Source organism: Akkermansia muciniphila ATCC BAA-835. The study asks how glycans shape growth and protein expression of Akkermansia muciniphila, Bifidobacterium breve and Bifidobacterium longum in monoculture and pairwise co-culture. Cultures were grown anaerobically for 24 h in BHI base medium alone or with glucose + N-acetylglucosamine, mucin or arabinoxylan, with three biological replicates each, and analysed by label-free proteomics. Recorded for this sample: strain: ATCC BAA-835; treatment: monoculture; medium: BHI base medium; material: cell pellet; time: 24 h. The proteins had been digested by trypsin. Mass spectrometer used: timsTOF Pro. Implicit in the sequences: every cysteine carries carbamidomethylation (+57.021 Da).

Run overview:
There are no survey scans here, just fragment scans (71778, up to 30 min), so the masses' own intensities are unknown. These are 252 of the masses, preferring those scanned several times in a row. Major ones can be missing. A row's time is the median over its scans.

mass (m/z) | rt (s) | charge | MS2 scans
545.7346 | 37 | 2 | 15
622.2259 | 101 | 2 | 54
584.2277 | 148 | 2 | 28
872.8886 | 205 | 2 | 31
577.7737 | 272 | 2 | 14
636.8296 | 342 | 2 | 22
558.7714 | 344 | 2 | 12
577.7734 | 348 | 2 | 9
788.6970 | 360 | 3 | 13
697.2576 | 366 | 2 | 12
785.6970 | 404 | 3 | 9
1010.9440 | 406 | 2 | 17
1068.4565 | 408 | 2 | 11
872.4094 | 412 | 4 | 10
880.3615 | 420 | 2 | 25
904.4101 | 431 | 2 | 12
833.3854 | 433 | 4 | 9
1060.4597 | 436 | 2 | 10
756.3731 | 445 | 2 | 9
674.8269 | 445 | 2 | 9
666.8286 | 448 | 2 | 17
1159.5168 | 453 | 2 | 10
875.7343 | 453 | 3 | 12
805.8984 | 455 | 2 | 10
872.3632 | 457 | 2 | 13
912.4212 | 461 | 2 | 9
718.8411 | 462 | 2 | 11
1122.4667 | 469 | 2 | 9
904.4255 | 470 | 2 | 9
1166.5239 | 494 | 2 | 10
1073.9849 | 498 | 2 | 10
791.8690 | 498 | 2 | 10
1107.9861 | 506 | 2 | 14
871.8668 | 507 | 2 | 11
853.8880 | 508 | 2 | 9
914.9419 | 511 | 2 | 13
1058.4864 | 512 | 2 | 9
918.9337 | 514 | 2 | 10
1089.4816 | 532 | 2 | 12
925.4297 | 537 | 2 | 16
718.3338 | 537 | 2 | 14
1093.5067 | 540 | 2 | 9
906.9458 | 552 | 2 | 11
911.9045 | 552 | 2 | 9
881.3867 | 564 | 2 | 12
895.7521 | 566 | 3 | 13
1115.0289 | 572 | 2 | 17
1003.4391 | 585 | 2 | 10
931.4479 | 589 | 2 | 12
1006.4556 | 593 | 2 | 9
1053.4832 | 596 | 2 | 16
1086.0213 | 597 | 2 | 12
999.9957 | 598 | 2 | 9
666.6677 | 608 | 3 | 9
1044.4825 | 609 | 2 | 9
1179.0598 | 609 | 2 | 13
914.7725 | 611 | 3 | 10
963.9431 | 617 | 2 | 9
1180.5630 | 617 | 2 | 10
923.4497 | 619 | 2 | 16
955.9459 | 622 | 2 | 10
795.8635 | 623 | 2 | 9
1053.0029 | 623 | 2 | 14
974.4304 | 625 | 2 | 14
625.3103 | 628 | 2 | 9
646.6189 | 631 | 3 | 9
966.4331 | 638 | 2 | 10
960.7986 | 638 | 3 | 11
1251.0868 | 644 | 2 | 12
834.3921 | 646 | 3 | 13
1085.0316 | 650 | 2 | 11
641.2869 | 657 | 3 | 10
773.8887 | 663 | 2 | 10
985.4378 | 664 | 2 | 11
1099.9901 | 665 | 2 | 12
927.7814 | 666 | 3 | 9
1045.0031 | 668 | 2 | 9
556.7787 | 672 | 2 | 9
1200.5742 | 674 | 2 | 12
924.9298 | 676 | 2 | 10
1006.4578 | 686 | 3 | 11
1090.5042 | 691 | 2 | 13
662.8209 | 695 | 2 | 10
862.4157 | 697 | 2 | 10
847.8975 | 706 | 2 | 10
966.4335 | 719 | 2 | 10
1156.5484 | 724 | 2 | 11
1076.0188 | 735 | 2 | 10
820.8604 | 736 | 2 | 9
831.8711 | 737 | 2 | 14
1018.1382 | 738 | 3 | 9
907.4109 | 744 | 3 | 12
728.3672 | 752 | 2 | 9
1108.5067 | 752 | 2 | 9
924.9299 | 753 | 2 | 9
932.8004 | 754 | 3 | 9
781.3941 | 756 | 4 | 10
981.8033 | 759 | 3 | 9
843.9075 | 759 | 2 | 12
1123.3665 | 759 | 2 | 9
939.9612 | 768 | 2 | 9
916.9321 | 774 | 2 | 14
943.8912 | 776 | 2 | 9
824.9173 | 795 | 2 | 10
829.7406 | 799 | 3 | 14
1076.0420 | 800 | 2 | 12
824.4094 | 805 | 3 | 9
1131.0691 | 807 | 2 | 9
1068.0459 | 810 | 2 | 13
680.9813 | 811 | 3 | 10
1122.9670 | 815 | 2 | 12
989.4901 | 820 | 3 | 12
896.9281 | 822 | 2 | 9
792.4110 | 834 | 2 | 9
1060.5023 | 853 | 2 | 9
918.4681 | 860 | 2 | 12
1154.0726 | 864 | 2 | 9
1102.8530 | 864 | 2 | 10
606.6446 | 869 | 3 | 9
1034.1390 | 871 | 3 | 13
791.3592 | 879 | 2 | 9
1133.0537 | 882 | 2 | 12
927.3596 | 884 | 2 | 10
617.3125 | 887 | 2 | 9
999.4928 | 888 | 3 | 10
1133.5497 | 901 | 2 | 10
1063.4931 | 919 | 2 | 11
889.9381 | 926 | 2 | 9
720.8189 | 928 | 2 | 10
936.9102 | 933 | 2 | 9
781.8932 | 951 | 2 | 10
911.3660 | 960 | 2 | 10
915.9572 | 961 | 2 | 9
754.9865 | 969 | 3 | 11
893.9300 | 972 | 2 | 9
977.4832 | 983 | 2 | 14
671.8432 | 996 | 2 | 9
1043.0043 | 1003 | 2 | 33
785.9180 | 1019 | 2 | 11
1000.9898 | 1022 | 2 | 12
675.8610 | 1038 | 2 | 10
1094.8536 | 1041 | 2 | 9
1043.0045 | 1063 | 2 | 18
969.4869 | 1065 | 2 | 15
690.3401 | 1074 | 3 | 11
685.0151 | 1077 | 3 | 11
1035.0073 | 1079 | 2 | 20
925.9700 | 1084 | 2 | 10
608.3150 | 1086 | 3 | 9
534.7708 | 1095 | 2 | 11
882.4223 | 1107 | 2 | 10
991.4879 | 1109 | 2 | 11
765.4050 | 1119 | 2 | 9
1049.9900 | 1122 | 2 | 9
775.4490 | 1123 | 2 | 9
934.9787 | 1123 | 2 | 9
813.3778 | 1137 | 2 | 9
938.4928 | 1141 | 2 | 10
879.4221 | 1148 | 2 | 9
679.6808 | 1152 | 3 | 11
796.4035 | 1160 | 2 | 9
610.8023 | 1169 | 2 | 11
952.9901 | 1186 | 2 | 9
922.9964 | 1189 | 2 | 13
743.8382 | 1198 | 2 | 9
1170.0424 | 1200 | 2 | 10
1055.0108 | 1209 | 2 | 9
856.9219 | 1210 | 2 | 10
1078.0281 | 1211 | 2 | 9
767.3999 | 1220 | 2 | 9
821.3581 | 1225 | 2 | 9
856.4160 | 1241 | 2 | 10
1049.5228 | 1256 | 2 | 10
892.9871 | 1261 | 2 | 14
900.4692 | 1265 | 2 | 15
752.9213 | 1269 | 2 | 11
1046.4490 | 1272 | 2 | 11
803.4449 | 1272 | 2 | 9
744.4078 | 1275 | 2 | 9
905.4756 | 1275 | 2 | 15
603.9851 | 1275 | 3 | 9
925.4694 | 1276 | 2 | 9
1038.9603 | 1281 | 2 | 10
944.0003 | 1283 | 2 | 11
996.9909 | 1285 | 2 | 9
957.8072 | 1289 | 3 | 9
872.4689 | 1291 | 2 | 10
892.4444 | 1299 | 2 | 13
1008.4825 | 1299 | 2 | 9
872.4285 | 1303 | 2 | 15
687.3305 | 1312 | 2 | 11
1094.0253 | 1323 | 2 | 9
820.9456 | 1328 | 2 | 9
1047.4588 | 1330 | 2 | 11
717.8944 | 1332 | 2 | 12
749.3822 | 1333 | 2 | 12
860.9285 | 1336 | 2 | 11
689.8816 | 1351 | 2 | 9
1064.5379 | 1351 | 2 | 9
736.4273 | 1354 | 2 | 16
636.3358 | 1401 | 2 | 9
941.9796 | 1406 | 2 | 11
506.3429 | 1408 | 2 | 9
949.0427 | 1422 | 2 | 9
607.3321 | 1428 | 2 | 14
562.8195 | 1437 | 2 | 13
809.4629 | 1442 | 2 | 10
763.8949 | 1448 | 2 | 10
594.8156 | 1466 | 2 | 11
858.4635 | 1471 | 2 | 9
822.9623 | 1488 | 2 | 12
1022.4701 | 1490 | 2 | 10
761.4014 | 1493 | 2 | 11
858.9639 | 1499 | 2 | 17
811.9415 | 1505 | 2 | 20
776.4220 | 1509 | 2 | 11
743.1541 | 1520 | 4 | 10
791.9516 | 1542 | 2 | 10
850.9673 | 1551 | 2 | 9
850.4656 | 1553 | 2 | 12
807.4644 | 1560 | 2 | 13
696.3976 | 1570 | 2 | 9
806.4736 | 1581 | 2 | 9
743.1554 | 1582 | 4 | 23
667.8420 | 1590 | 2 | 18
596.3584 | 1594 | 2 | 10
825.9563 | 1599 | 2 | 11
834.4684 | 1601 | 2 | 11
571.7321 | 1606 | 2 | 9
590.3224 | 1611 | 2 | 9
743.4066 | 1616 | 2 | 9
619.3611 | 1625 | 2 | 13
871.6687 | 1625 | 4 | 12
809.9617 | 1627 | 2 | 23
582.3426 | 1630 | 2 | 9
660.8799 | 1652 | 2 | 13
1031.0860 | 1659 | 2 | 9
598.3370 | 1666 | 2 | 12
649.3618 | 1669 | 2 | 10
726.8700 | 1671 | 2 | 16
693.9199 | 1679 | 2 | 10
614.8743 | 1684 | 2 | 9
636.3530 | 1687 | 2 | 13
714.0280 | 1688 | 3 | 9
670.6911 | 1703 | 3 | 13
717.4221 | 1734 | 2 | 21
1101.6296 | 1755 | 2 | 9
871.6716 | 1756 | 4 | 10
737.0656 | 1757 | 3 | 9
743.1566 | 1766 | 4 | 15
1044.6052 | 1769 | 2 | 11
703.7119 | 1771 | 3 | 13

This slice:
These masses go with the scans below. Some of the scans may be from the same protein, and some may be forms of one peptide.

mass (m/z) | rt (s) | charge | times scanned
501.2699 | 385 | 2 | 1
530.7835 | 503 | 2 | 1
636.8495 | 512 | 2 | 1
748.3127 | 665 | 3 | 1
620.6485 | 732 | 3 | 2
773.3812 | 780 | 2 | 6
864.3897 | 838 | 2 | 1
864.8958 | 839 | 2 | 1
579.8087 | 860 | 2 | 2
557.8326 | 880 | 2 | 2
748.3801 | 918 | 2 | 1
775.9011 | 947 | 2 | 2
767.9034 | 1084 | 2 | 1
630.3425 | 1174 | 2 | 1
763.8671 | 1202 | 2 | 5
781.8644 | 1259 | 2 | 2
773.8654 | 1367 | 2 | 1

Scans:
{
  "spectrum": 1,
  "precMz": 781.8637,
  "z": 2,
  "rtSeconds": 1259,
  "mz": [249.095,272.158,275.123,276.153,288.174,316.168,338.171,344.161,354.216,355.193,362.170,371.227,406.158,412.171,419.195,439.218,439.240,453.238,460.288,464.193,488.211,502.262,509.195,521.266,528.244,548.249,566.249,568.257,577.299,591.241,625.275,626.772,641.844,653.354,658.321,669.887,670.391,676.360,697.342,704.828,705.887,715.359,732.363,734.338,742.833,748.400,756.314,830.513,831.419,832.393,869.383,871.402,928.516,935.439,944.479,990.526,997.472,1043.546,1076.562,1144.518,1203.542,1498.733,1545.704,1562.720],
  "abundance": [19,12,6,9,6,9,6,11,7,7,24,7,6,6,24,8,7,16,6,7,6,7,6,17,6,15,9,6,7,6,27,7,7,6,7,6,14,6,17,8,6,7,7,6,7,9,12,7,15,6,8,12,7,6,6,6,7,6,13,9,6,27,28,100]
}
Candidate: M[+15.9949]TLGFQLMDAYEK
Match confidence: 0.99
Source protein: Anion transporter (Amuc_0859, B2UQF7)
Labelled peaks: y2 (276.153), y3 (439.218), y5 (625.275), y6 (756.314), y7 (869.383), y8 (997.472), y9 (1144.518), b2 (249.095), b3 (362.170), b4 (419.195), b5 (566.249), b3-H2O (344.161), b4-CH4SO (355.193), b5-CH4SO (502.262), b5-H2O (548.249), int(TLG) (272.158), int(QLMD) (488.211)

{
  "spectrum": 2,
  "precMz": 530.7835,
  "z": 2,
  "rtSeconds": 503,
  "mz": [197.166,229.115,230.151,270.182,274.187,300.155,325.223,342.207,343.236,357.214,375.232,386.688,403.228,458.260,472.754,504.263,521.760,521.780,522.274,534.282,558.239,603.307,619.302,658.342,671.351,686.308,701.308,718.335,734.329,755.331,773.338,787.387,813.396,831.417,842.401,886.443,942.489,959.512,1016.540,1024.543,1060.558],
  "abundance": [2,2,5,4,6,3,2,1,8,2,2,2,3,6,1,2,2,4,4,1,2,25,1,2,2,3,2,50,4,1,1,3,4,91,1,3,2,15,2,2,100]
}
Candidate: TKLDAEEVR
Match confidence: 0.99
Source protein: Anion transporter (Amuc_0859, B2UQF7)
Labelled peaks: y2 (274.187), y3 (403.228), y5 (603.307), y6 (718.335), y7 (831.417), y8 (959.512), b2 (230.151), b3 (343.236), b4 (458.260), b6 (658.342), b7 (787.387), b8 (886.443), y6-NH3 (701.308), y7-H2O (813.396), y8-NH3 (942.489), b3-H2O (325.223), precursor-H2O 2+ (521.780), precursor-NH3 2+ (522.274), precursor (1060.558), int(LDA) (300.155), int(KLD) (357.214)

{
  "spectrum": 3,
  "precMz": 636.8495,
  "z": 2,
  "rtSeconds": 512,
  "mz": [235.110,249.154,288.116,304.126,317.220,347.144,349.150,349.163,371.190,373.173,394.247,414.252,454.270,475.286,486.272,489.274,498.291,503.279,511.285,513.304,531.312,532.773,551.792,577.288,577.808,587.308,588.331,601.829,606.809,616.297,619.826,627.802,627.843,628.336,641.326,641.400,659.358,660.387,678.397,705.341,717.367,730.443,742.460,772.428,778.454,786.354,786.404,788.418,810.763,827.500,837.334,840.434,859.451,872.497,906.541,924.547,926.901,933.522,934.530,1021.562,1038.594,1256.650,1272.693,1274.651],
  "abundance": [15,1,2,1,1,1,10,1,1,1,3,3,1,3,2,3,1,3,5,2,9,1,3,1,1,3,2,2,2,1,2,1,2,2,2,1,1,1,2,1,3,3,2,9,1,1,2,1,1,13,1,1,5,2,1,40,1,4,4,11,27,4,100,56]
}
Candidate: no confident match
Part of the spectrum fits: TADKAEAVGDAVK (2+), giving y3 (317.220), y6 (588.331), b6 (616.297), b8 (786.404), y8 (788.418), y9 (859.451)

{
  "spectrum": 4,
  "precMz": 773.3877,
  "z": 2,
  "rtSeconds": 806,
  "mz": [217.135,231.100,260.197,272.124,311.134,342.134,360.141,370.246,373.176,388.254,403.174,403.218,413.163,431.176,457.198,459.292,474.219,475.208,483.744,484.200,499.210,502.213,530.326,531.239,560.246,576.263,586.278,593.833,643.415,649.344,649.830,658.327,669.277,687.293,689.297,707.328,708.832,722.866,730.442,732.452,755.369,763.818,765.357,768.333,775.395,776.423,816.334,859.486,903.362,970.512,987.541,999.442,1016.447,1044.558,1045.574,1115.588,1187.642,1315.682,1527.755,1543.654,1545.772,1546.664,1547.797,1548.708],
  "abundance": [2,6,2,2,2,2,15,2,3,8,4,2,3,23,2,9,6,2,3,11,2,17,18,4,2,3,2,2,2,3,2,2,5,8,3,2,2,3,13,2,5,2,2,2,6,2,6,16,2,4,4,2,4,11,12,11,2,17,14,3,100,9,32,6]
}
Candidate: TEEAAGQESIAAQLK
Match confidence: 0.99
Source protein: Anion transporter (Amuc_0859, B2UQF7)
Labelled peaks: y2 (260.197), y3 (388.254), y4 (459.292), y5 (530.326), y6 (643.415), y7 (730.442), y8 (859.486), y9 (987.541), y10 (1044.558), y11 (1115.588), y12 2+ (593.833), y13 (1315.682), y14 2+ (722.866), b2 (231.100), b3 (360.141), b4 (431.176), b5 (502.213), b7 (687.293), b8 (816.334), b9 (903.362), b10 (1016.447), y3-H2O (370.246), y9-NH3 (970.512), y13-H2O 2+ (649.344), y13-NH3 2+ (649.830), b3-H2O (342.134), b4-H2O (413.163), b5-H2O (484.200), b7-H2O (669.277), a5 (474.219), precursor (1545.772), int(EAA) (272.124)

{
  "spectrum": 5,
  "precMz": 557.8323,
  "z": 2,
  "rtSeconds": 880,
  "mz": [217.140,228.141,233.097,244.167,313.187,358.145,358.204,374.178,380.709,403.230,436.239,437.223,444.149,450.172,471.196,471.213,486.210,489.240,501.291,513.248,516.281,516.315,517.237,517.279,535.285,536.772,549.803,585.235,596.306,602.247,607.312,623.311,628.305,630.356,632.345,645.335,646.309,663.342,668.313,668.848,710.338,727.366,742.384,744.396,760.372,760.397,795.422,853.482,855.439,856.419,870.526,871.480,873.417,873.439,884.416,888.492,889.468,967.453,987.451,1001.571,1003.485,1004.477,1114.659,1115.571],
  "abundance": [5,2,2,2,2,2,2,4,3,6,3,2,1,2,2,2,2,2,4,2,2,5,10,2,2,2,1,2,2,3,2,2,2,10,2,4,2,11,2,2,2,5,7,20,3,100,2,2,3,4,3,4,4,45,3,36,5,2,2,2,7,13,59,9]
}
Candidate: LLKPFGTNPK
Match confidence: 0.99
Source protein: Anion transporter (Amuc_0859, B2UQF7)
Labelled peaks: y2 (244.167), y3 (358.204), y5 (516.281), y6 (663.342), y7 (760.397), y7 2+ (380.709), y8 (888.492), y9 (1001.571), y9 2+ (501.291), y6-H2O (645.335), y6-NH3 (646.309), y7-H2O (742.384), y8-NH3 (871.480), y8-NH3 2+ (436.239), b8-H2O (853.482), precursor (1114.659), int(PFGTN) (517.237)

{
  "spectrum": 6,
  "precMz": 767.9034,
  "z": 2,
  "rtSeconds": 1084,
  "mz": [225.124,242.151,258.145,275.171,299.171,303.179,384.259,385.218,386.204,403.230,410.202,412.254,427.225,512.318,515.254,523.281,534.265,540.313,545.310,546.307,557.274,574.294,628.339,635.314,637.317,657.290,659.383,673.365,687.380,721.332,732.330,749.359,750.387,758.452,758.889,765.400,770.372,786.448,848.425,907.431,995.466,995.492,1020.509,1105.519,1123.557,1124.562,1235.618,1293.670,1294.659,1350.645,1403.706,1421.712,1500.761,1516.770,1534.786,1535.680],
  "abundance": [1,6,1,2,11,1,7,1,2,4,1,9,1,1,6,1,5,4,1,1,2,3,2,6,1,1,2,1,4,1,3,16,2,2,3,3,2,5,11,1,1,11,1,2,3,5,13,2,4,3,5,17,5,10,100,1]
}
Candidate: IQGLQFVNTMQQK
Match confidence: 0.99
Source protein: Anion transporter (Amuc_0859, B2UQF7)
Labelled peaks: y2 (275.171), y3 (403.230), y4 (534.265), y5 (635.314), y6 (749.359), y7 (848.425), y8 (995.492), y9 (1123.557), y11 (1293.670), y12 (1421.712), b2 (242.151), b3 (299.171), b4 (412.254), b5 (540.313), b6 (687.380), b7 (786.448), y2-NH3 (258.145), y3-H2O (385.218), y3-NH3 (386.204), y6-NH3 (732.330), y12-H2O (1403.706), b2-NH3 (225.124), b5-NH3 (523.281), a4 (384.259), a5 (512.318), a6 (659.383), a7 (758.452), precursor-H2O 2+ (758.889), int(QGLQ) (427.225)
Likely also present: IADPMELHLPDAGR (2+), giving y3 (303.179), y5 (515.254), y6 (628.339), b6 (657.290), y7 (765.400), b7 (770.372), b8 (907.431), b9 (1020.509), y11 (1235.618), y12 (1350.645)

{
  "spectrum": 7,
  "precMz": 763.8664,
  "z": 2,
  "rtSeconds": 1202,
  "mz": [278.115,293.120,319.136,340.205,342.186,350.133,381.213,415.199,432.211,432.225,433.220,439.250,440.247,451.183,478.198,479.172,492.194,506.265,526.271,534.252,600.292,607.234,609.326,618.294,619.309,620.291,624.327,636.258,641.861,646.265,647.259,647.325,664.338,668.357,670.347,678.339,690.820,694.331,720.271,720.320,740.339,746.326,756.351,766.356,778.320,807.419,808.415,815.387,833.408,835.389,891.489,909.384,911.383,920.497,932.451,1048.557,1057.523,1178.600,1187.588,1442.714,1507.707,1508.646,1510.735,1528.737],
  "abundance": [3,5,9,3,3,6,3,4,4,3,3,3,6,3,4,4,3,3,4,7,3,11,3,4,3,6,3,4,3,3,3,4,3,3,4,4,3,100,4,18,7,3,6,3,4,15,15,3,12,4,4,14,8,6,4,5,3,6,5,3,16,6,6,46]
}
Candidate: DAYEQLLPYMQR
Match confidence: 0.90
Source protein: Phospholipid/glycerol acyltransferase (Amuc_0593, B2UPF3)
Labelled peaks: y5 (694.331), y6 (807.419), y7 (920.497), y8 (1048.557), b3 (350.133), b4 (479.172), b5 (607.234), b6 (720.320), b7 (833.408), b7-H2O (815.387), a4 (451.183), int(YEQL) (534.252), y6 isotope (808.415)

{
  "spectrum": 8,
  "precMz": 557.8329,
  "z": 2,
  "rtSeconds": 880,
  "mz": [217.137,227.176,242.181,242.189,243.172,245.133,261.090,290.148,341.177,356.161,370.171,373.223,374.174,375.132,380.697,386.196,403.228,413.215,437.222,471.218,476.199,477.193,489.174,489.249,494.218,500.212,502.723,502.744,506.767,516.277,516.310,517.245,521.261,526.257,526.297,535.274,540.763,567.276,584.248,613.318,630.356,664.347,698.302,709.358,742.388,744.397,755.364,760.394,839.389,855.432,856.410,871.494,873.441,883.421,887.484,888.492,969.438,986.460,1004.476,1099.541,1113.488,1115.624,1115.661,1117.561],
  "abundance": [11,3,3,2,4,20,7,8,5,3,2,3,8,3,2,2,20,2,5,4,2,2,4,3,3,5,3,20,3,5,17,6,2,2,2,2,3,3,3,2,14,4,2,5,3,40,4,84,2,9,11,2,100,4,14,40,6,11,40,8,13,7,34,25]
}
Candidate: LLKPFGTNPK
Match confidence: 0.40
Source protein: Anion transporter (Amuc_0859, B2UQF7), if the peptide is right
Labelled peaks: y5 (516.277), y7 (760.394), y7 2+ (380.697), y8 (888.492), b2 (227.176), b8 (871.494), y3-NH3 (341.177), y7-H2O (742.388), int(GTNP) (370.171), int(KPF) (373.223)

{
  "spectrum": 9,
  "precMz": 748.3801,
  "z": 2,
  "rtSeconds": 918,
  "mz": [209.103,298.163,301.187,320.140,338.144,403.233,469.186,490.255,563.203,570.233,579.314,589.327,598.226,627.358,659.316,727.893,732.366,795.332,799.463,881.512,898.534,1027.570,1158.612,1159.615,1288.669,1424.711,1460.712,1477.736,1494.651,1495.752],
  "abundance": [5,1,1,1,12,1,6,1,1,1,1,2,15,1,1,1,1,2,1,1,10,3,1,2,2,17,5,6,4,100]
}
Candidate: AHEMEPVLVSEVR
Match confidence: 0.99
Source protein: Phospholipid/glycerol acyltransferase (Amuc_0593, B2UPF3)
Labelled peaks: y3 (403.233), y4 (490.255), y5 (589.327), y8 (898.534), y9 (1027.570), y10 (1158.612), y12 (1424.711), b2 (209.103), b3 (338.144), b4 (469.186), b5 (598.226), y8-NH3 (881.512), b3-H2O (320.140), a5 (570.233), precursor (1495.752)

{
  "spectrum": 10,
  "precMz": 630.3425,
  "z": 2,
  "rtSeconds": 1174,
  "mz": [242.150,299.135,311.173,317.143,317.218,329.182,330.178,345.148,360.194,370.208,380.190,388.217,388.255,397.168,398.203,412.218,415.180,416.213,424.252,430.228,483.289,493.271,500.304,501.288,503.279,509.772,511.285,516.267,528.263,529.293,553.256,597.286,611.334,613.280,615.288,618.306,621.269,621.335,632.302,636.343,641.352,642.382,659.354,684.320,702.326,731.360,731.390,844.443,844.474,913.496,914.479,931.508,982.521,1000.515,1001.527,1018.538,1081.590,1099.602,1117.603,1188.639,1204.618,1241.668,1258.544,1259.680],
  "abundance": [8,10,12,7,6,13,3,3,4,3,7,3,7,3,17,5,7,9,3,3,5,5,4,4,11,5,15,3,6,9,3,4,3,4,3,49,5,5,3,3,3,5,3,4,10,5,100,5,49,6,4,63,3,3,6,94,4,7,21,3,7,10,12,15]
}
Candidate: AAVSSILDDAIGK
Match confidence: 0.99
Source protein: Anion transporter (Amuc_0859, B2UQF7)
Labelled peaks: y3 (317.218), y4 (388.255), y5 (503.279), y6 (618.306), y7 (731.390), y8 (844.474), y9 (931.508), y10 (1018.538), y10 2+ (509.772), y11 (1117.603), y12 (1188.639), b3 (242.150), b4 (329.182), b5 (416.213), b6 (529.293), b7 (642.382), y9-H2O (913.496), y9-NH3 (914.479), y10-H2O (1000.515), y10-NH3 (1001.527), y11-H2O (1099.602), b4-H2O (311.173), b5-H2O (398.203), b6-H2O (511.285), a5 (388.217), precursor-H2O 2+ (621.335), precursor (1259.680), int(LDDA) (415.180)

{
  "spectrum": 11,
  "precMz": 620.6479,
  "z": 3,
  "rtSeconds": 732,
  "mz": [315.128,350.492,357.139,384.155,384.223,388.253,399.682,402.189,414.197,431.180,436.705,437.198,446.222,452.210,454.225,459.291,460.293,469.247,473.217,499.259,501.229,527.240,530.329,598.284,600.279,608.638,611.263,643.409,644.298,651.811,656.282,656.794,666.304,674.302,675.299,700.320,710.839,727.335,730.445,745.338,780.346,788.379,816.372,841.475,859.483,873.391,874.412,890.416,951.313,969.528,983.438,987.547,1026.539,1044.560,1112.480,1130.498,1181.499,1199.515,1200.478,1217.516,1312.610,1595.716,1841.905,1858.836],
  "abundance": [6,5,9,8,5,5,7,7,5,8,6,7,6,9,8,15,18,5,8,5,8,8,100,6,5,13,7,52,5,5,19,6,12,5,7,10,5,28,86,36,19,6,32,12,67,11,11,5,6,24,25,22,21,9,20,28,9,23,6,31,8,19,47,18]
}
Against scan 4, the neutral mass is about 314.16 Da heavier. Shared peaks include scan 4's y3, y4, y5, y6, y7, y8, y9 and y10. Moved by the same mass: that scan's b3 to 674.302 (b6 here), b4 to 745.338 (b7 here), b5 to 816.372 (b8 here), b8 to 1130.498 (b11 here), b9 to 1217.516 (b12 here).
Candidate: EGKTEEAAGQESIAAQLK
Match confidence: 0.99
Source protein: Anion transporter (Amuc_0859, B2UQF7)
Labelled peaks: y3 (388.253), y4 (459.291), y5 (530.329), y6 (643.409), y7 (730.445), y8 (859.483), y9 (987.547), y10 (1044.560), b6 (674.302), b7 (745.338), b8 (816.372), b9 (873.391), b9 2+ (437.198), b10 2+ (501.229), b11 (1130.498), b12 (1217.516), y8-H2O (841.475), y9-H2O (969.528), y10-H2O (1026.539), b5-H2O (527.240), b6-H2O (656.282), b7-H2O (727.335), b8-H2O 2+ (399.682), b10-H2O (983.438), b11-H2O (1112.480), b12-H2O (1199.515), b12-NH3 (1200.478), b13-H2O (1312.610), b13-H2O 2+ (656.794), a8 (788.379), int(GQE) (315.128), int(IAAQ) (384.223)

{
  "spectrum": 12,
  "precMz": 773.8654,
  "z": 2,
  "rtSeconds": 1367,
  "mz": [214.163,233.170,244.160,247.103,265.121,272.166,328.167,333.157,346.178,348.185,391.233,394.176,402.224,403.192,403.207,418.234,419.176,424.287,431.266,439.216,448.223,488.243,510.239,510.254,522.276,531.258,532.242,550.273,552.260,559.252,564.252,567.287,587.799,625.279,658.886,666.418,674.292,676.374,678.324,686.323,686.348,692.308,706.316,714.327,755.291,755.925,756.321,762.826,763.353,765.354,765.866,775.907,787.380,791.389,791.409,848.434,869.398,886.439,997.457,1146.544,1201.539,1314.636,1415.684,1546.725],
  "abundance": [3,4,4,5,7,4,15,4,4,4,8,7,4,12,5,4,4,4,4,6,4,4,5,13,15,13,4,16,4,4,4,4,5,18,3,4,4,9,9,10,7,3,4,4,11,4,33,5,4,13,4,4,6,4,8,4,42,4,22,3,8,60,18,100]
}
Relative to scan 1, this peptide measures about 16.00 Da lighter. Recurring here: scan 1's y3, y5, y6, y7 and y8. Moved by the same mass: scan 1's b3 to 346.178.
Candidate: MTLGFQLMDAYEK
Match confidence: 0.99
Source protein: Anion transporter (Amuc_0859, B2UQF7)
Labelled peaks: y3 (439.216), y4 (510.254), y5 (625.279), y6 (756.321), y7 (869.398), y8 (997.457), y10 (1201.539), y11 (1314.636), y12 (1415.684), b3 (346.178), b5 (550.273), b6 (678.324), b7 (791.409), y9-NH3 2+ (564.252), b3-H2O (328.167), a5 (522.276), precursor-NH3 2+ (765.354), precursor (1546.725), int(GFQ) (333.157)

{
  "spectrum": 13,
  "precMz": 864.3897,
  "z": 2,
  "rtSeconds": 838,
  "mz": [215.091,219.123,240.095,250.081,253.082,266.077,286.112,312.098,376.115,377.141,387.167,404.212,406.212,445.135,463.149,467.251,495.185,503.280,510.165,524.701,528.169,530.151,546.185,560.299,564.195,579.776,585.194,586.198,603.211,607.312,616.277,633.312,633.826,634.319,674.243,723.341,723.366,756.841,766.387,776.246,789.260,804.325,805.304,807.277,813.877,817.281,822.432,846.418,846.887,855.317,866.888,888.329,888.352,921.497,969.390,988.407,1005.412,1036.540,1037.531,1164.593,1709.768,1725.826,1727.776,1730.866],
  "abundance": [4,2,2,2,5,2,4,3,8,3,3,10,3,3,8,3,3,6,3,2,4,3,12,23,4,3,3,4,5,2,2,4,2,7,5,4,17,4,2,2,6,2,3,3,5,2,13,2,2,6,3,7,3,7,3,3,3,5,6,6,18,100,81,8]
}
Candidate: EMDSTGADVVYGVQEK
Match confidence: 0.99
Source protein: Glycosyl transferase family 2 (Amuc_0499, B2UNW7)
Labelled peaks: y3 (404.212), y4 (503.280), y5 (560.299), y6 (723.366), y7 (822.432), y8 (921.497), y9 (1036.540), y11 (1164.593), y12 2+ (633.312), b3 (376.115), b4 (463.149), b5 (564.195), b8 (807.277), b10 (1005.412), b4-H2O (445.135), b5-H2O (546.185), b6-H2O (603.211), b7-H2O (674.243), b8-H2O (789.260), b9-H2O (888.329), precursor (1727.776)

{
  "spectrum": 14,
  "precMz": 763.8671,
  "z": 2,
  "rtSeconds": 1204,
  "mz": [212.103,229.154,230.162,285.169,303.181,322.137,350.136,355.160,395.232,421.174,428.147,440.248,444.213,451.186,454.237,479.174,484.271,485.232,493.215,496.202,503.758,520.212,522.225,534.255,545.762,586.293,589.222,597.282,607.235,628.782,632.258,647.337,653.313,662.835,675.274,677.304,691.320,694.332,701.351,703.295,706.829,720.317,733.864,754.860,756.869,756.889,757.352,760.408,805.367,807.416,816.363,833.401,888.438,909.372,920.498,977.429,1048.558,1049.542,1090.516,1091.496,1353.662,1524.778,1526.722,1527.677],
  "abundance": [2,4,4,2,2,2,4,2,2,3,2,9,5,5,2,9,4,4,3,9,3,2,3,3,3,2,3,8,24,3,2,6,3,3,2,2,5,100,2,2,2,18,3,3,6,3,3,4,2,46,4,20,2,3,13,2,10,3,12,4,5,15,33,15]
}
Same precursor as scan 7 and at about the same time. The peaks in common include that scan's b4, b5, b6, b7, y5, y6, y7 and y8.
Candidate: DAYEQLLPYMQR
Match confidence: 0.99
Source protein: Phospholipid/glycerol acyltransferase (Amuc_0593, B2UPF3)
Labelled peaks: y2 (303.181), y4 (597.282), y5 (694.332), y6 (807.416), y7 (920.498), y8 (1048.558), b3 (350.136), b4 (479.174), b5 (607.235), b6 (720.317), b7 (833.401), y2-H2O (285.169), y5-NH3 (677.304), b5-H2O (589.222), b6-NH3 (703.295), a3 (322.137), precursor-H2O 2+ (754.860), precursor (1526.722), int(YEQ) (421.174), int(YEQL) (534.255)

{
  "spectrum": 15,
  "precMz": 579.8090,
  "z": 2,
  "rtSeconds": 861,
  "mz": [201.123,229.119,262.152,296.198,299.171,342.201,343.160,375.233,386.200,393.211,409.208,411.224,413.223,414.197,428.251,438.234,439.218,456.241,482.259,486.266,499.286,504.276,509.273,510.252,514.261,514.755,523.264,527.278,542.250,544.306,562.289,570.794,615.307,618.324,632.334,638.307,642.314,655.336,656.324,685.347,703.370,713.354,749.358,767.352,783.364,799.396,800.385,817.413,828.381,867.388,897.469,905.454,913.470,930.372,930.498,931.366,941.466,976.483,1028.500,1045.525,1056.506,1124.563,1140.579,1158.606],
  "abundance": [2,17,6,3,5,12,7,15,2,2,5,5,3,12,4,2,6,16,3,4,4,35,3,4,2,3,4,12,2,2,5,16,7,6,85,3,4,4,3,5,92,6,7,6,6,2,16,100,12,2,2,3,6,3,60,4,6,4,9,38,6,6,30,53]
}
Candidate: IDLNAQELSR
Match confidence: 0.99
Source protein: Anion transporter (Amuc_0859, B2UQF7)
Labelled peaks: y2 (262.152), y3 (375.233), y4 (504.276), y5 (632.334), y6 (703.370), y7 (817.413), y7 2+ (409.208), y8 (930.498), y9 (1045.525), y9 2+ (523.264), b2 (229.119), b3 (342.201), b4 (456.241), b5 (527.278), b6 (655.336), b8 (897.469), y4-H2O (486.266), y5-NH3 (615.307), y7-H2O (799.396), y7-NH3 (800.385), y8-NH3 (913.470), y9-NH3 (1028.500), y9-H2O 2+ (514.261), y9-NH3 2+ (514.755), b4-H2O (438.234), b4-NH3 (439.218), b5-H2O (509.273), b5-NH3 (510.252), b6-NH3 (638.307), b7-NH3 (767.352), a2 (201.123), a4 (428.251), a5 (499.286), precursor-H2O 2+ (570.794), precursor (1158.606), int(LNA) (299.171), int(DLN) (343.160), int(DLNA) (414.197)

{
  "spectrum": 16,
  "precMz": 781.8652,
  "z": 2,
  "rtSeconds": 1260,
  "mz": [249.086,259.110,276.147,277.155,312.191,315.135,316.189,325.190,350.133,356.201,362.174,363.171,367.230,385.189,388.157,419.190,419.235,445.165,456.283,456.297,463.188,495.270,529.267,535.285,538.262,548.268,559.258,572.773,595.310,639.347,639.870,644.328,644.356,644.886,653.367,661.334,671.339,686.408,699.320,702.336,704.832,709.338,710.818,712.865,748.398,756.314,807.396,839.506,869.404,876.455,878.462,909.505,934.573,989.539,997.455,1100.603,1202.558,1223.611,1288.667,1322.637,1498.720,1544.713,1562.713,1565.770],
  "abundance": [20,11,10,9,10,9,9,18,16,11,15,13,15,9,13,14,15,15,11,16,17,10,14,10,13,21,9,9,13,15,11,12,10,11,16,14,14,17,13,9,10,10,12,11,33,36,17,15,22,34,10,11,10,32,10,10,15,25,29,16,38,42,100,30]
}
Same precursor as scan 1 and at about the same time. Shared peaks include that scan's b3, b4, y2, y6 and y8.
Candidate: M[+15.9949]TLGFQLMDAYEK
Match confidence: 0.90
Source protein: Anion transporter (Amuc_0859, B2UQF7)
Labelled peaks: y2 (276.147), y6 (756.314), y7 (869.404), y8 (997.455), y9 2+ (572.773), b2 (249.086), b3 (362.174), b4 (419.190), b7 (807.396), precursor (1562.713)

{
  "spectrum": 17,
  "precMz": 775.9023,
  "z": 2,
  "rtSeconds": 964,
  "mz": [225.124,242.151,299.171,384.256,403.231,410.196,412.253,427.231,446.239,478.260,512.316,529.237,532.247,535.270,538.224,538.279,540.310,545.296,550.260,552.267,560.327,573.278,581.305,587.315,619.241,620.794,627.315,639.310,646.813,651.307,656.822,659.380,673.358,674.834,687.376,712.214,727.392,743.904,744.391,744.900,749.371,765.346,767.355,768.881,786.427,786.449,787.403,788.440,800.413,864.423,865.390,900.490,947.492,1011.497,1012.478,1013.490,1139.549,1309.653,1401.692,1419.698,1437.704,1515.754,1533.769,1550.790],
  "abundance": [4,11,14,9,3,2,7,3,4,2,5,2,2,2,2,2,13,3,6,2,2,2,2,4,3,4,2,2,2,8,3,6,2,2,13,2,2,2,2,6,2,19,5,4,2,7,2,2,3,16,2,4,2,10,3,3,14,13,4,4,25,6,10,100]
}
Compared with scan 6, this peptide measures about 16.00 Da heavier. The peaks in common include that scan's b2, b3, b4, b5, b6, b7 and y3. Moved by the same mass: scan 6's y4 to 550.260, y5 to 651.307, y6 to 765.346, y7 to 864.423, y8 to 1011.497.
Candidate: IQGLQFVNTM[+15.9949]QQK
Match confidence: 0.99
Source protein: Anion transporter (Amuc_0859, B2UQF7)
Labelled peaks: y3 (403.231), y4 (550.260), y5 (651.307), y6 (765.346), y7 (864.423), y8 (1011.497), y9 (1139.549), y11 (1309.653), y12 (1437.704), b2 (242.151), b3 (299.171), b4 (412.253), b5 (540.310), b6 (687.376), b7 (786.449), b8 (900.490), y5-CH4SO (587.315), y8-CH4SO (947.492), y11-NH3 2+ (646.813), y12-H2O (1419.698), b2-NH3 (225.124), a4 (384.256), a5 (512.316), precursor-CH4SO 2+ (743.904), precursor (1550.790), int(QGLQ) (427.231), int(GLQF) (446.239)

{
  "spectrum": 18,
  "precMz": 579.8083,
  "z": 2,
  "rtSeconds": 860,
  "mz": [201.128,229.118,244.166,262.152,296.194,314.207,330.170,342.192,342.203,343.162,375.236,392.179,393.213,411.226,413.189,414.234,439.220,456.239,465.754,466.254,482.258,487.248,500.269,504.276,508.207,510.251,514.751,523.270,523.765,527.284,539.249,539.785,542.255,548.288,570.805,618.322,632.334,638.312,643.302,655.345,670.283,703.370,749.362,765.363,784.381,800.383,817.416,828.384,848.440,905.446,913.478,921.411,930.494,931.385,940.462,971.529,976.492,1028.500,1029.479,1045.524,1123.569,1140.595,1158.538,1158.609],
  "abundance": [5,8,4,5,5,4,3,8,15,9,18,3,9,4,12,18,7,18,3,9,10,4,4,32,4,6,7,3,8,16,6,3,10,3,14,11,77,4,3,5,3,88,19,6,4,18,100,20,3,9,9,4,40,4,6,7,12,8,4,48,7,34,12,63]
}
Same precursor as scan 15 and at about the same time. Recurring here: that scan's y3, y4, y5, y6, y7, y8, y9 and y9 2+.
Candidate: IDLNAQELSR
Match confidence: 0.99
Source protein: Anion transporter (Amuc_0859, B2UQF7)
Labelled peaks: y2 (262.152), y3 (375.236), y4 (504.276), y5 (632.334), y6 (703.370), y7 (817.416), y8 (930.494), y8 2+ (465.754), y9 (1045.524), y9 2+ (523.270), b2 (229.118), b3 (342.203), b4 (456.239), b5 (527.284), b6 (655.345), b7 (784.381), y4-NH3 (487.248), y7-NH3 (800.383), y8-NH3 (913.478), y9-NH3 (1028.500), y9-NH3 2+ (514.751), b4-NH3 (439.220), b5-NH3 (510.251), b6-NH3 (638.312), a3 (314.207), precursor-H2O 2+ (570.805), precursor (1158.609), int(DLN) (343.162)

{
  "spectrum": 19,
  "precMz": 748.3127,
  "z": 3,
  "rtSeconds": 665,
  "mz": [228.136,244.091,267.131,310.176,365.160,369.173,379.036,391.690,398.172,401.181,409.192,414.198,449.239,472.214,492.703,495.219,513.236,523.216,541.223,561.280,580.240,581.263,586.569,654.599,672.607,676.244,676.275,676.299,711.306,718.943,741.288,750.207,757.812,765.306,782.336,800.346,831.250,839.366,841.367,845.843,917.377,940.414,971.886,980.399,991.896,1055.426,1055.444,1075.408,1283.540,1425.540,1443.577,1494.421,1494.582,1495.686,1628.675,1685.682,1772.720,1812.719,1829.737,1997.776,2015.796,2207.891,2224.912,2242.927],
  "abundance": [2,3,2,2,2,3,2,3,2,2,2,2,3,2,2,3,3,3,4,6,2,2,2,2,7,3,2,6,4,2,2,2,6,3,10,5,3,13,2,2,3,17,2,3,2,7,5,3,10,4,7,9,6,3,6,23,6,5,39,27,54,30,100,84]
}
Candidate: QVGEGSGNACDLDTYDNHYK
Match confidence: 0.99
Source protein: Phospholipid/glycerol acyltransferase (Amuc_0593, B2UPF3)
Labelled peaks: y2 (310.176), y4 (561.280), y5 (676.299), y6 (839.366), y7 (940.414), y8 (1055.444), y10 (1283.540), y11 (1443.577), y12 2+ (757.812), y13 (1628.675), y14 (1685.682), y15 (1772.720), y16 (1829.737), y18 (2015.796), y18 3+ (672.607), b2 (228.136), b4 (414.198), b9 (800.346), b11 (1075.408), y16-NH3 (1812.719), y18-H2O (1997.776), b6-NH3 (541.223), b8-H2O (711.306), b9-H2O (782.336), precursor (2242.927), int(GEG) (244.091)

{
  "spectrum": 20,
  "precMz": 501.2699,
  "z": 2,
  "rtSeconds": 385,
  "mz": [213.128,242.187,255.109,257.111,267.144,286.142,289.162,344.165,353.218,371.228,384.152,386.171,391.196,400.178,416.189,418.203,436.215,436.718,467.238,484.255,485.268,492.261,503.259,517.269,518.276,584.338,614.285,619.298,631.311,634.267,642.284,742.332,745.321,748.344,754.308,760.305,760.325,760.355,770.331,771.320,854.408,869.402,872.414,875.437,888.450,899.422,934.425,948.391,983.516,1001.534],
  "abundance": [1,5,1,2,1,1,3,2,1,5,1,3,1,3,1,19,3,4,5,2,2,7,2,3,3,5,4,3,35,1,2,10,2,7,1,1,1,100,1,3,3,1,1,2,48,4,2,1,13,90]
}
Candidate: LKENVENR
Match confidence: 0.99
Source protein: Anion transporter (Amuc_0859, B2UQF7)
Labelled peaks: y2 (289.162), y3 (418.203), y4 (517.269), y5 (631.311), y6 (760.355), y7 (888.450), b2 (242.187), b3 (371.228), b4 (485.268), b5 (584.338), y5-NH3 (614.285), y7-NH3 2+ (436.215), b3-H2O (353.218), precursor-H2O 2+ (492.261), precursor (1001.534)

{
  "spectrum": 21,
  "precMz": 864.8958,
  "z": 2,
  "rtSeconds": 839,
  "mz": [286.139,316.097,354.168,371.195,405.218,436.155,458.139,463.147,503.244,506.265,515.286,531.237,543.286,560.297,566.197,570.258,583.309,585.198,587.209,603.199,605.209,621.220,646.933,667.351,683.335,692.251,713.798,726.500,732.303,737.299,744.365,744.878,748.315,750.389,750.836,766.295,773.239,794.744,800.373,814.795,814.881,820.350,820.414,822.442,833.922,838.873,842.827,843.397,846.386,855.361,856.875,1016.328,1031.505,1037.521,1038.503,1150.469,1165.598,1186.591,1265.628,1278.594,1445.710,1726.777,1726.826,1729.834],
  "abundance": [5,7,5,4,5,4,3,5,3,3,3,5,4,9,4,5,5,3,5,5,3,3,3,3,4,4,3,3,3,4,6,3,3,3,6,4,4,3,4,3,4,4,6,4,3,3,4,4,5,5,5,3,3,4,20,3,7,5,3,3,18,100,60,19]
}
Candidate: EMDSTGADVVYGVQEK as its M+1 isotope
Match confidence: 0.40
Other contenders: EM[+15.9949]EGTGADVVYGVQEK as its M+1 isotope (0.05)
The fragments do not clearly separate these candidates.
Source protein: Glycosyl transferase family 2 (Amuc_0499, B2UNW7), if the peptide is right
Labelled peaks under the best match: y5 (560.297), y7 (822.442), y12 (1265.628), b4 (463.147), b6 (621.220), b7 (692.251), y5-NH3 (543.286), b6-H2O (603.199), b11-H2O (1150.469)

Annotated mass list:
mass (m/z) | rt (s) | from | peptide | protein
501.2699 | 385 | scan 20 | LKENVENR | Anion transporter (B2UQF7)
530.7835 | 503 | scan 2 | TKLDAEEVR | Anion transporter (B2UQF7)
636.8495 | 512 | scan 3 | no label | -
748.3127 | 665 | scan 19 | QVGEGSGNACDLDTYDNHYK | Phospholipid/glycerol acyltransferase (B2UPF3)
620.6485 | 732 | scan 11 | EGKTEEAAGQESIAAQLK | Anion transporter (B2UQF7)
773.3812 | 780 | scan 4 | TEEAAGQESIAAQLK | Anion transporter (B2UQF7)
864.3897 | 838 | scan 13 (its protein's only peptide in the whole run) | EMDSTGADVVYGVQEK | Glycosyl transferase family 2 (B2UNW7) (rests on one peptide)
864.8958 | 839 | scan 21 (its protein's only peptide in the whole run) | EMDSTGADVVYGVQEK as its M+1 isotope (only a guess) | Glycosyl transferase family 2 (B2UNW7), if the peptide is right (rests on one peptide)
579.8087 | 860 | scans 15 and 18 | IDLNAQELSR | Anion transporter (B2UQF7)
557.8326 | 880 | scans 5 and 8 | LLKPFGTNPK | Anion transporter (B2UQF7)
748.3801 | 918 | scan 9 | AHEMEPVLVSEVR | Phospholipid/glycerol acyltransferase (B2UPF3)
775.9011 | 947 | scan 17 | IQGLQFVNTM[+15.9949]QQK | Anion transporter (B2UQF7)
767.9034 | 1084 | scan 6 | IQGLQFVNTMQQK | Anion transporter (B2UQF7)
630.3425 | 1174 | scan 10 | AAVSSILDDAIGK | Anion transporter (B2UQF7)
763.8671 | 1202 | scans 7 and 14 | DAYEQLLPYMQR | Phospholipid/glycerol acyltransferase (B2UPF3)
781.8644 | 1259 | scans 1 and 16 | M[+15.9949]TLGFQLMDAYEK | Anion transporter (B2UQF7)
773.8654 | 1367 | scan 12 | MTLGFQLMDAYEK | Anion transporter (B2UQF7)

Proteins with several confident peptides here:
- Scans 1, 2, 4, 5, 6, 10, 11, 12, 15, 16, 17, 18 and 20: 9 peptides of Anion transporter (Amuc_0859, B2UQF7). These scans cover residues 89-101, 111-118, 123-172, 187-199 and 236-245 of its 579 residues. Scan 8 may belong here too.
- Scans 7, 9, 14 and 19: 3 peptides of Phospholipid/glycerol acyltransferase (Amuc_0593, B2UPF3). These scans cover residues 355-374, 489-501 and 593-604 of its 613 residues.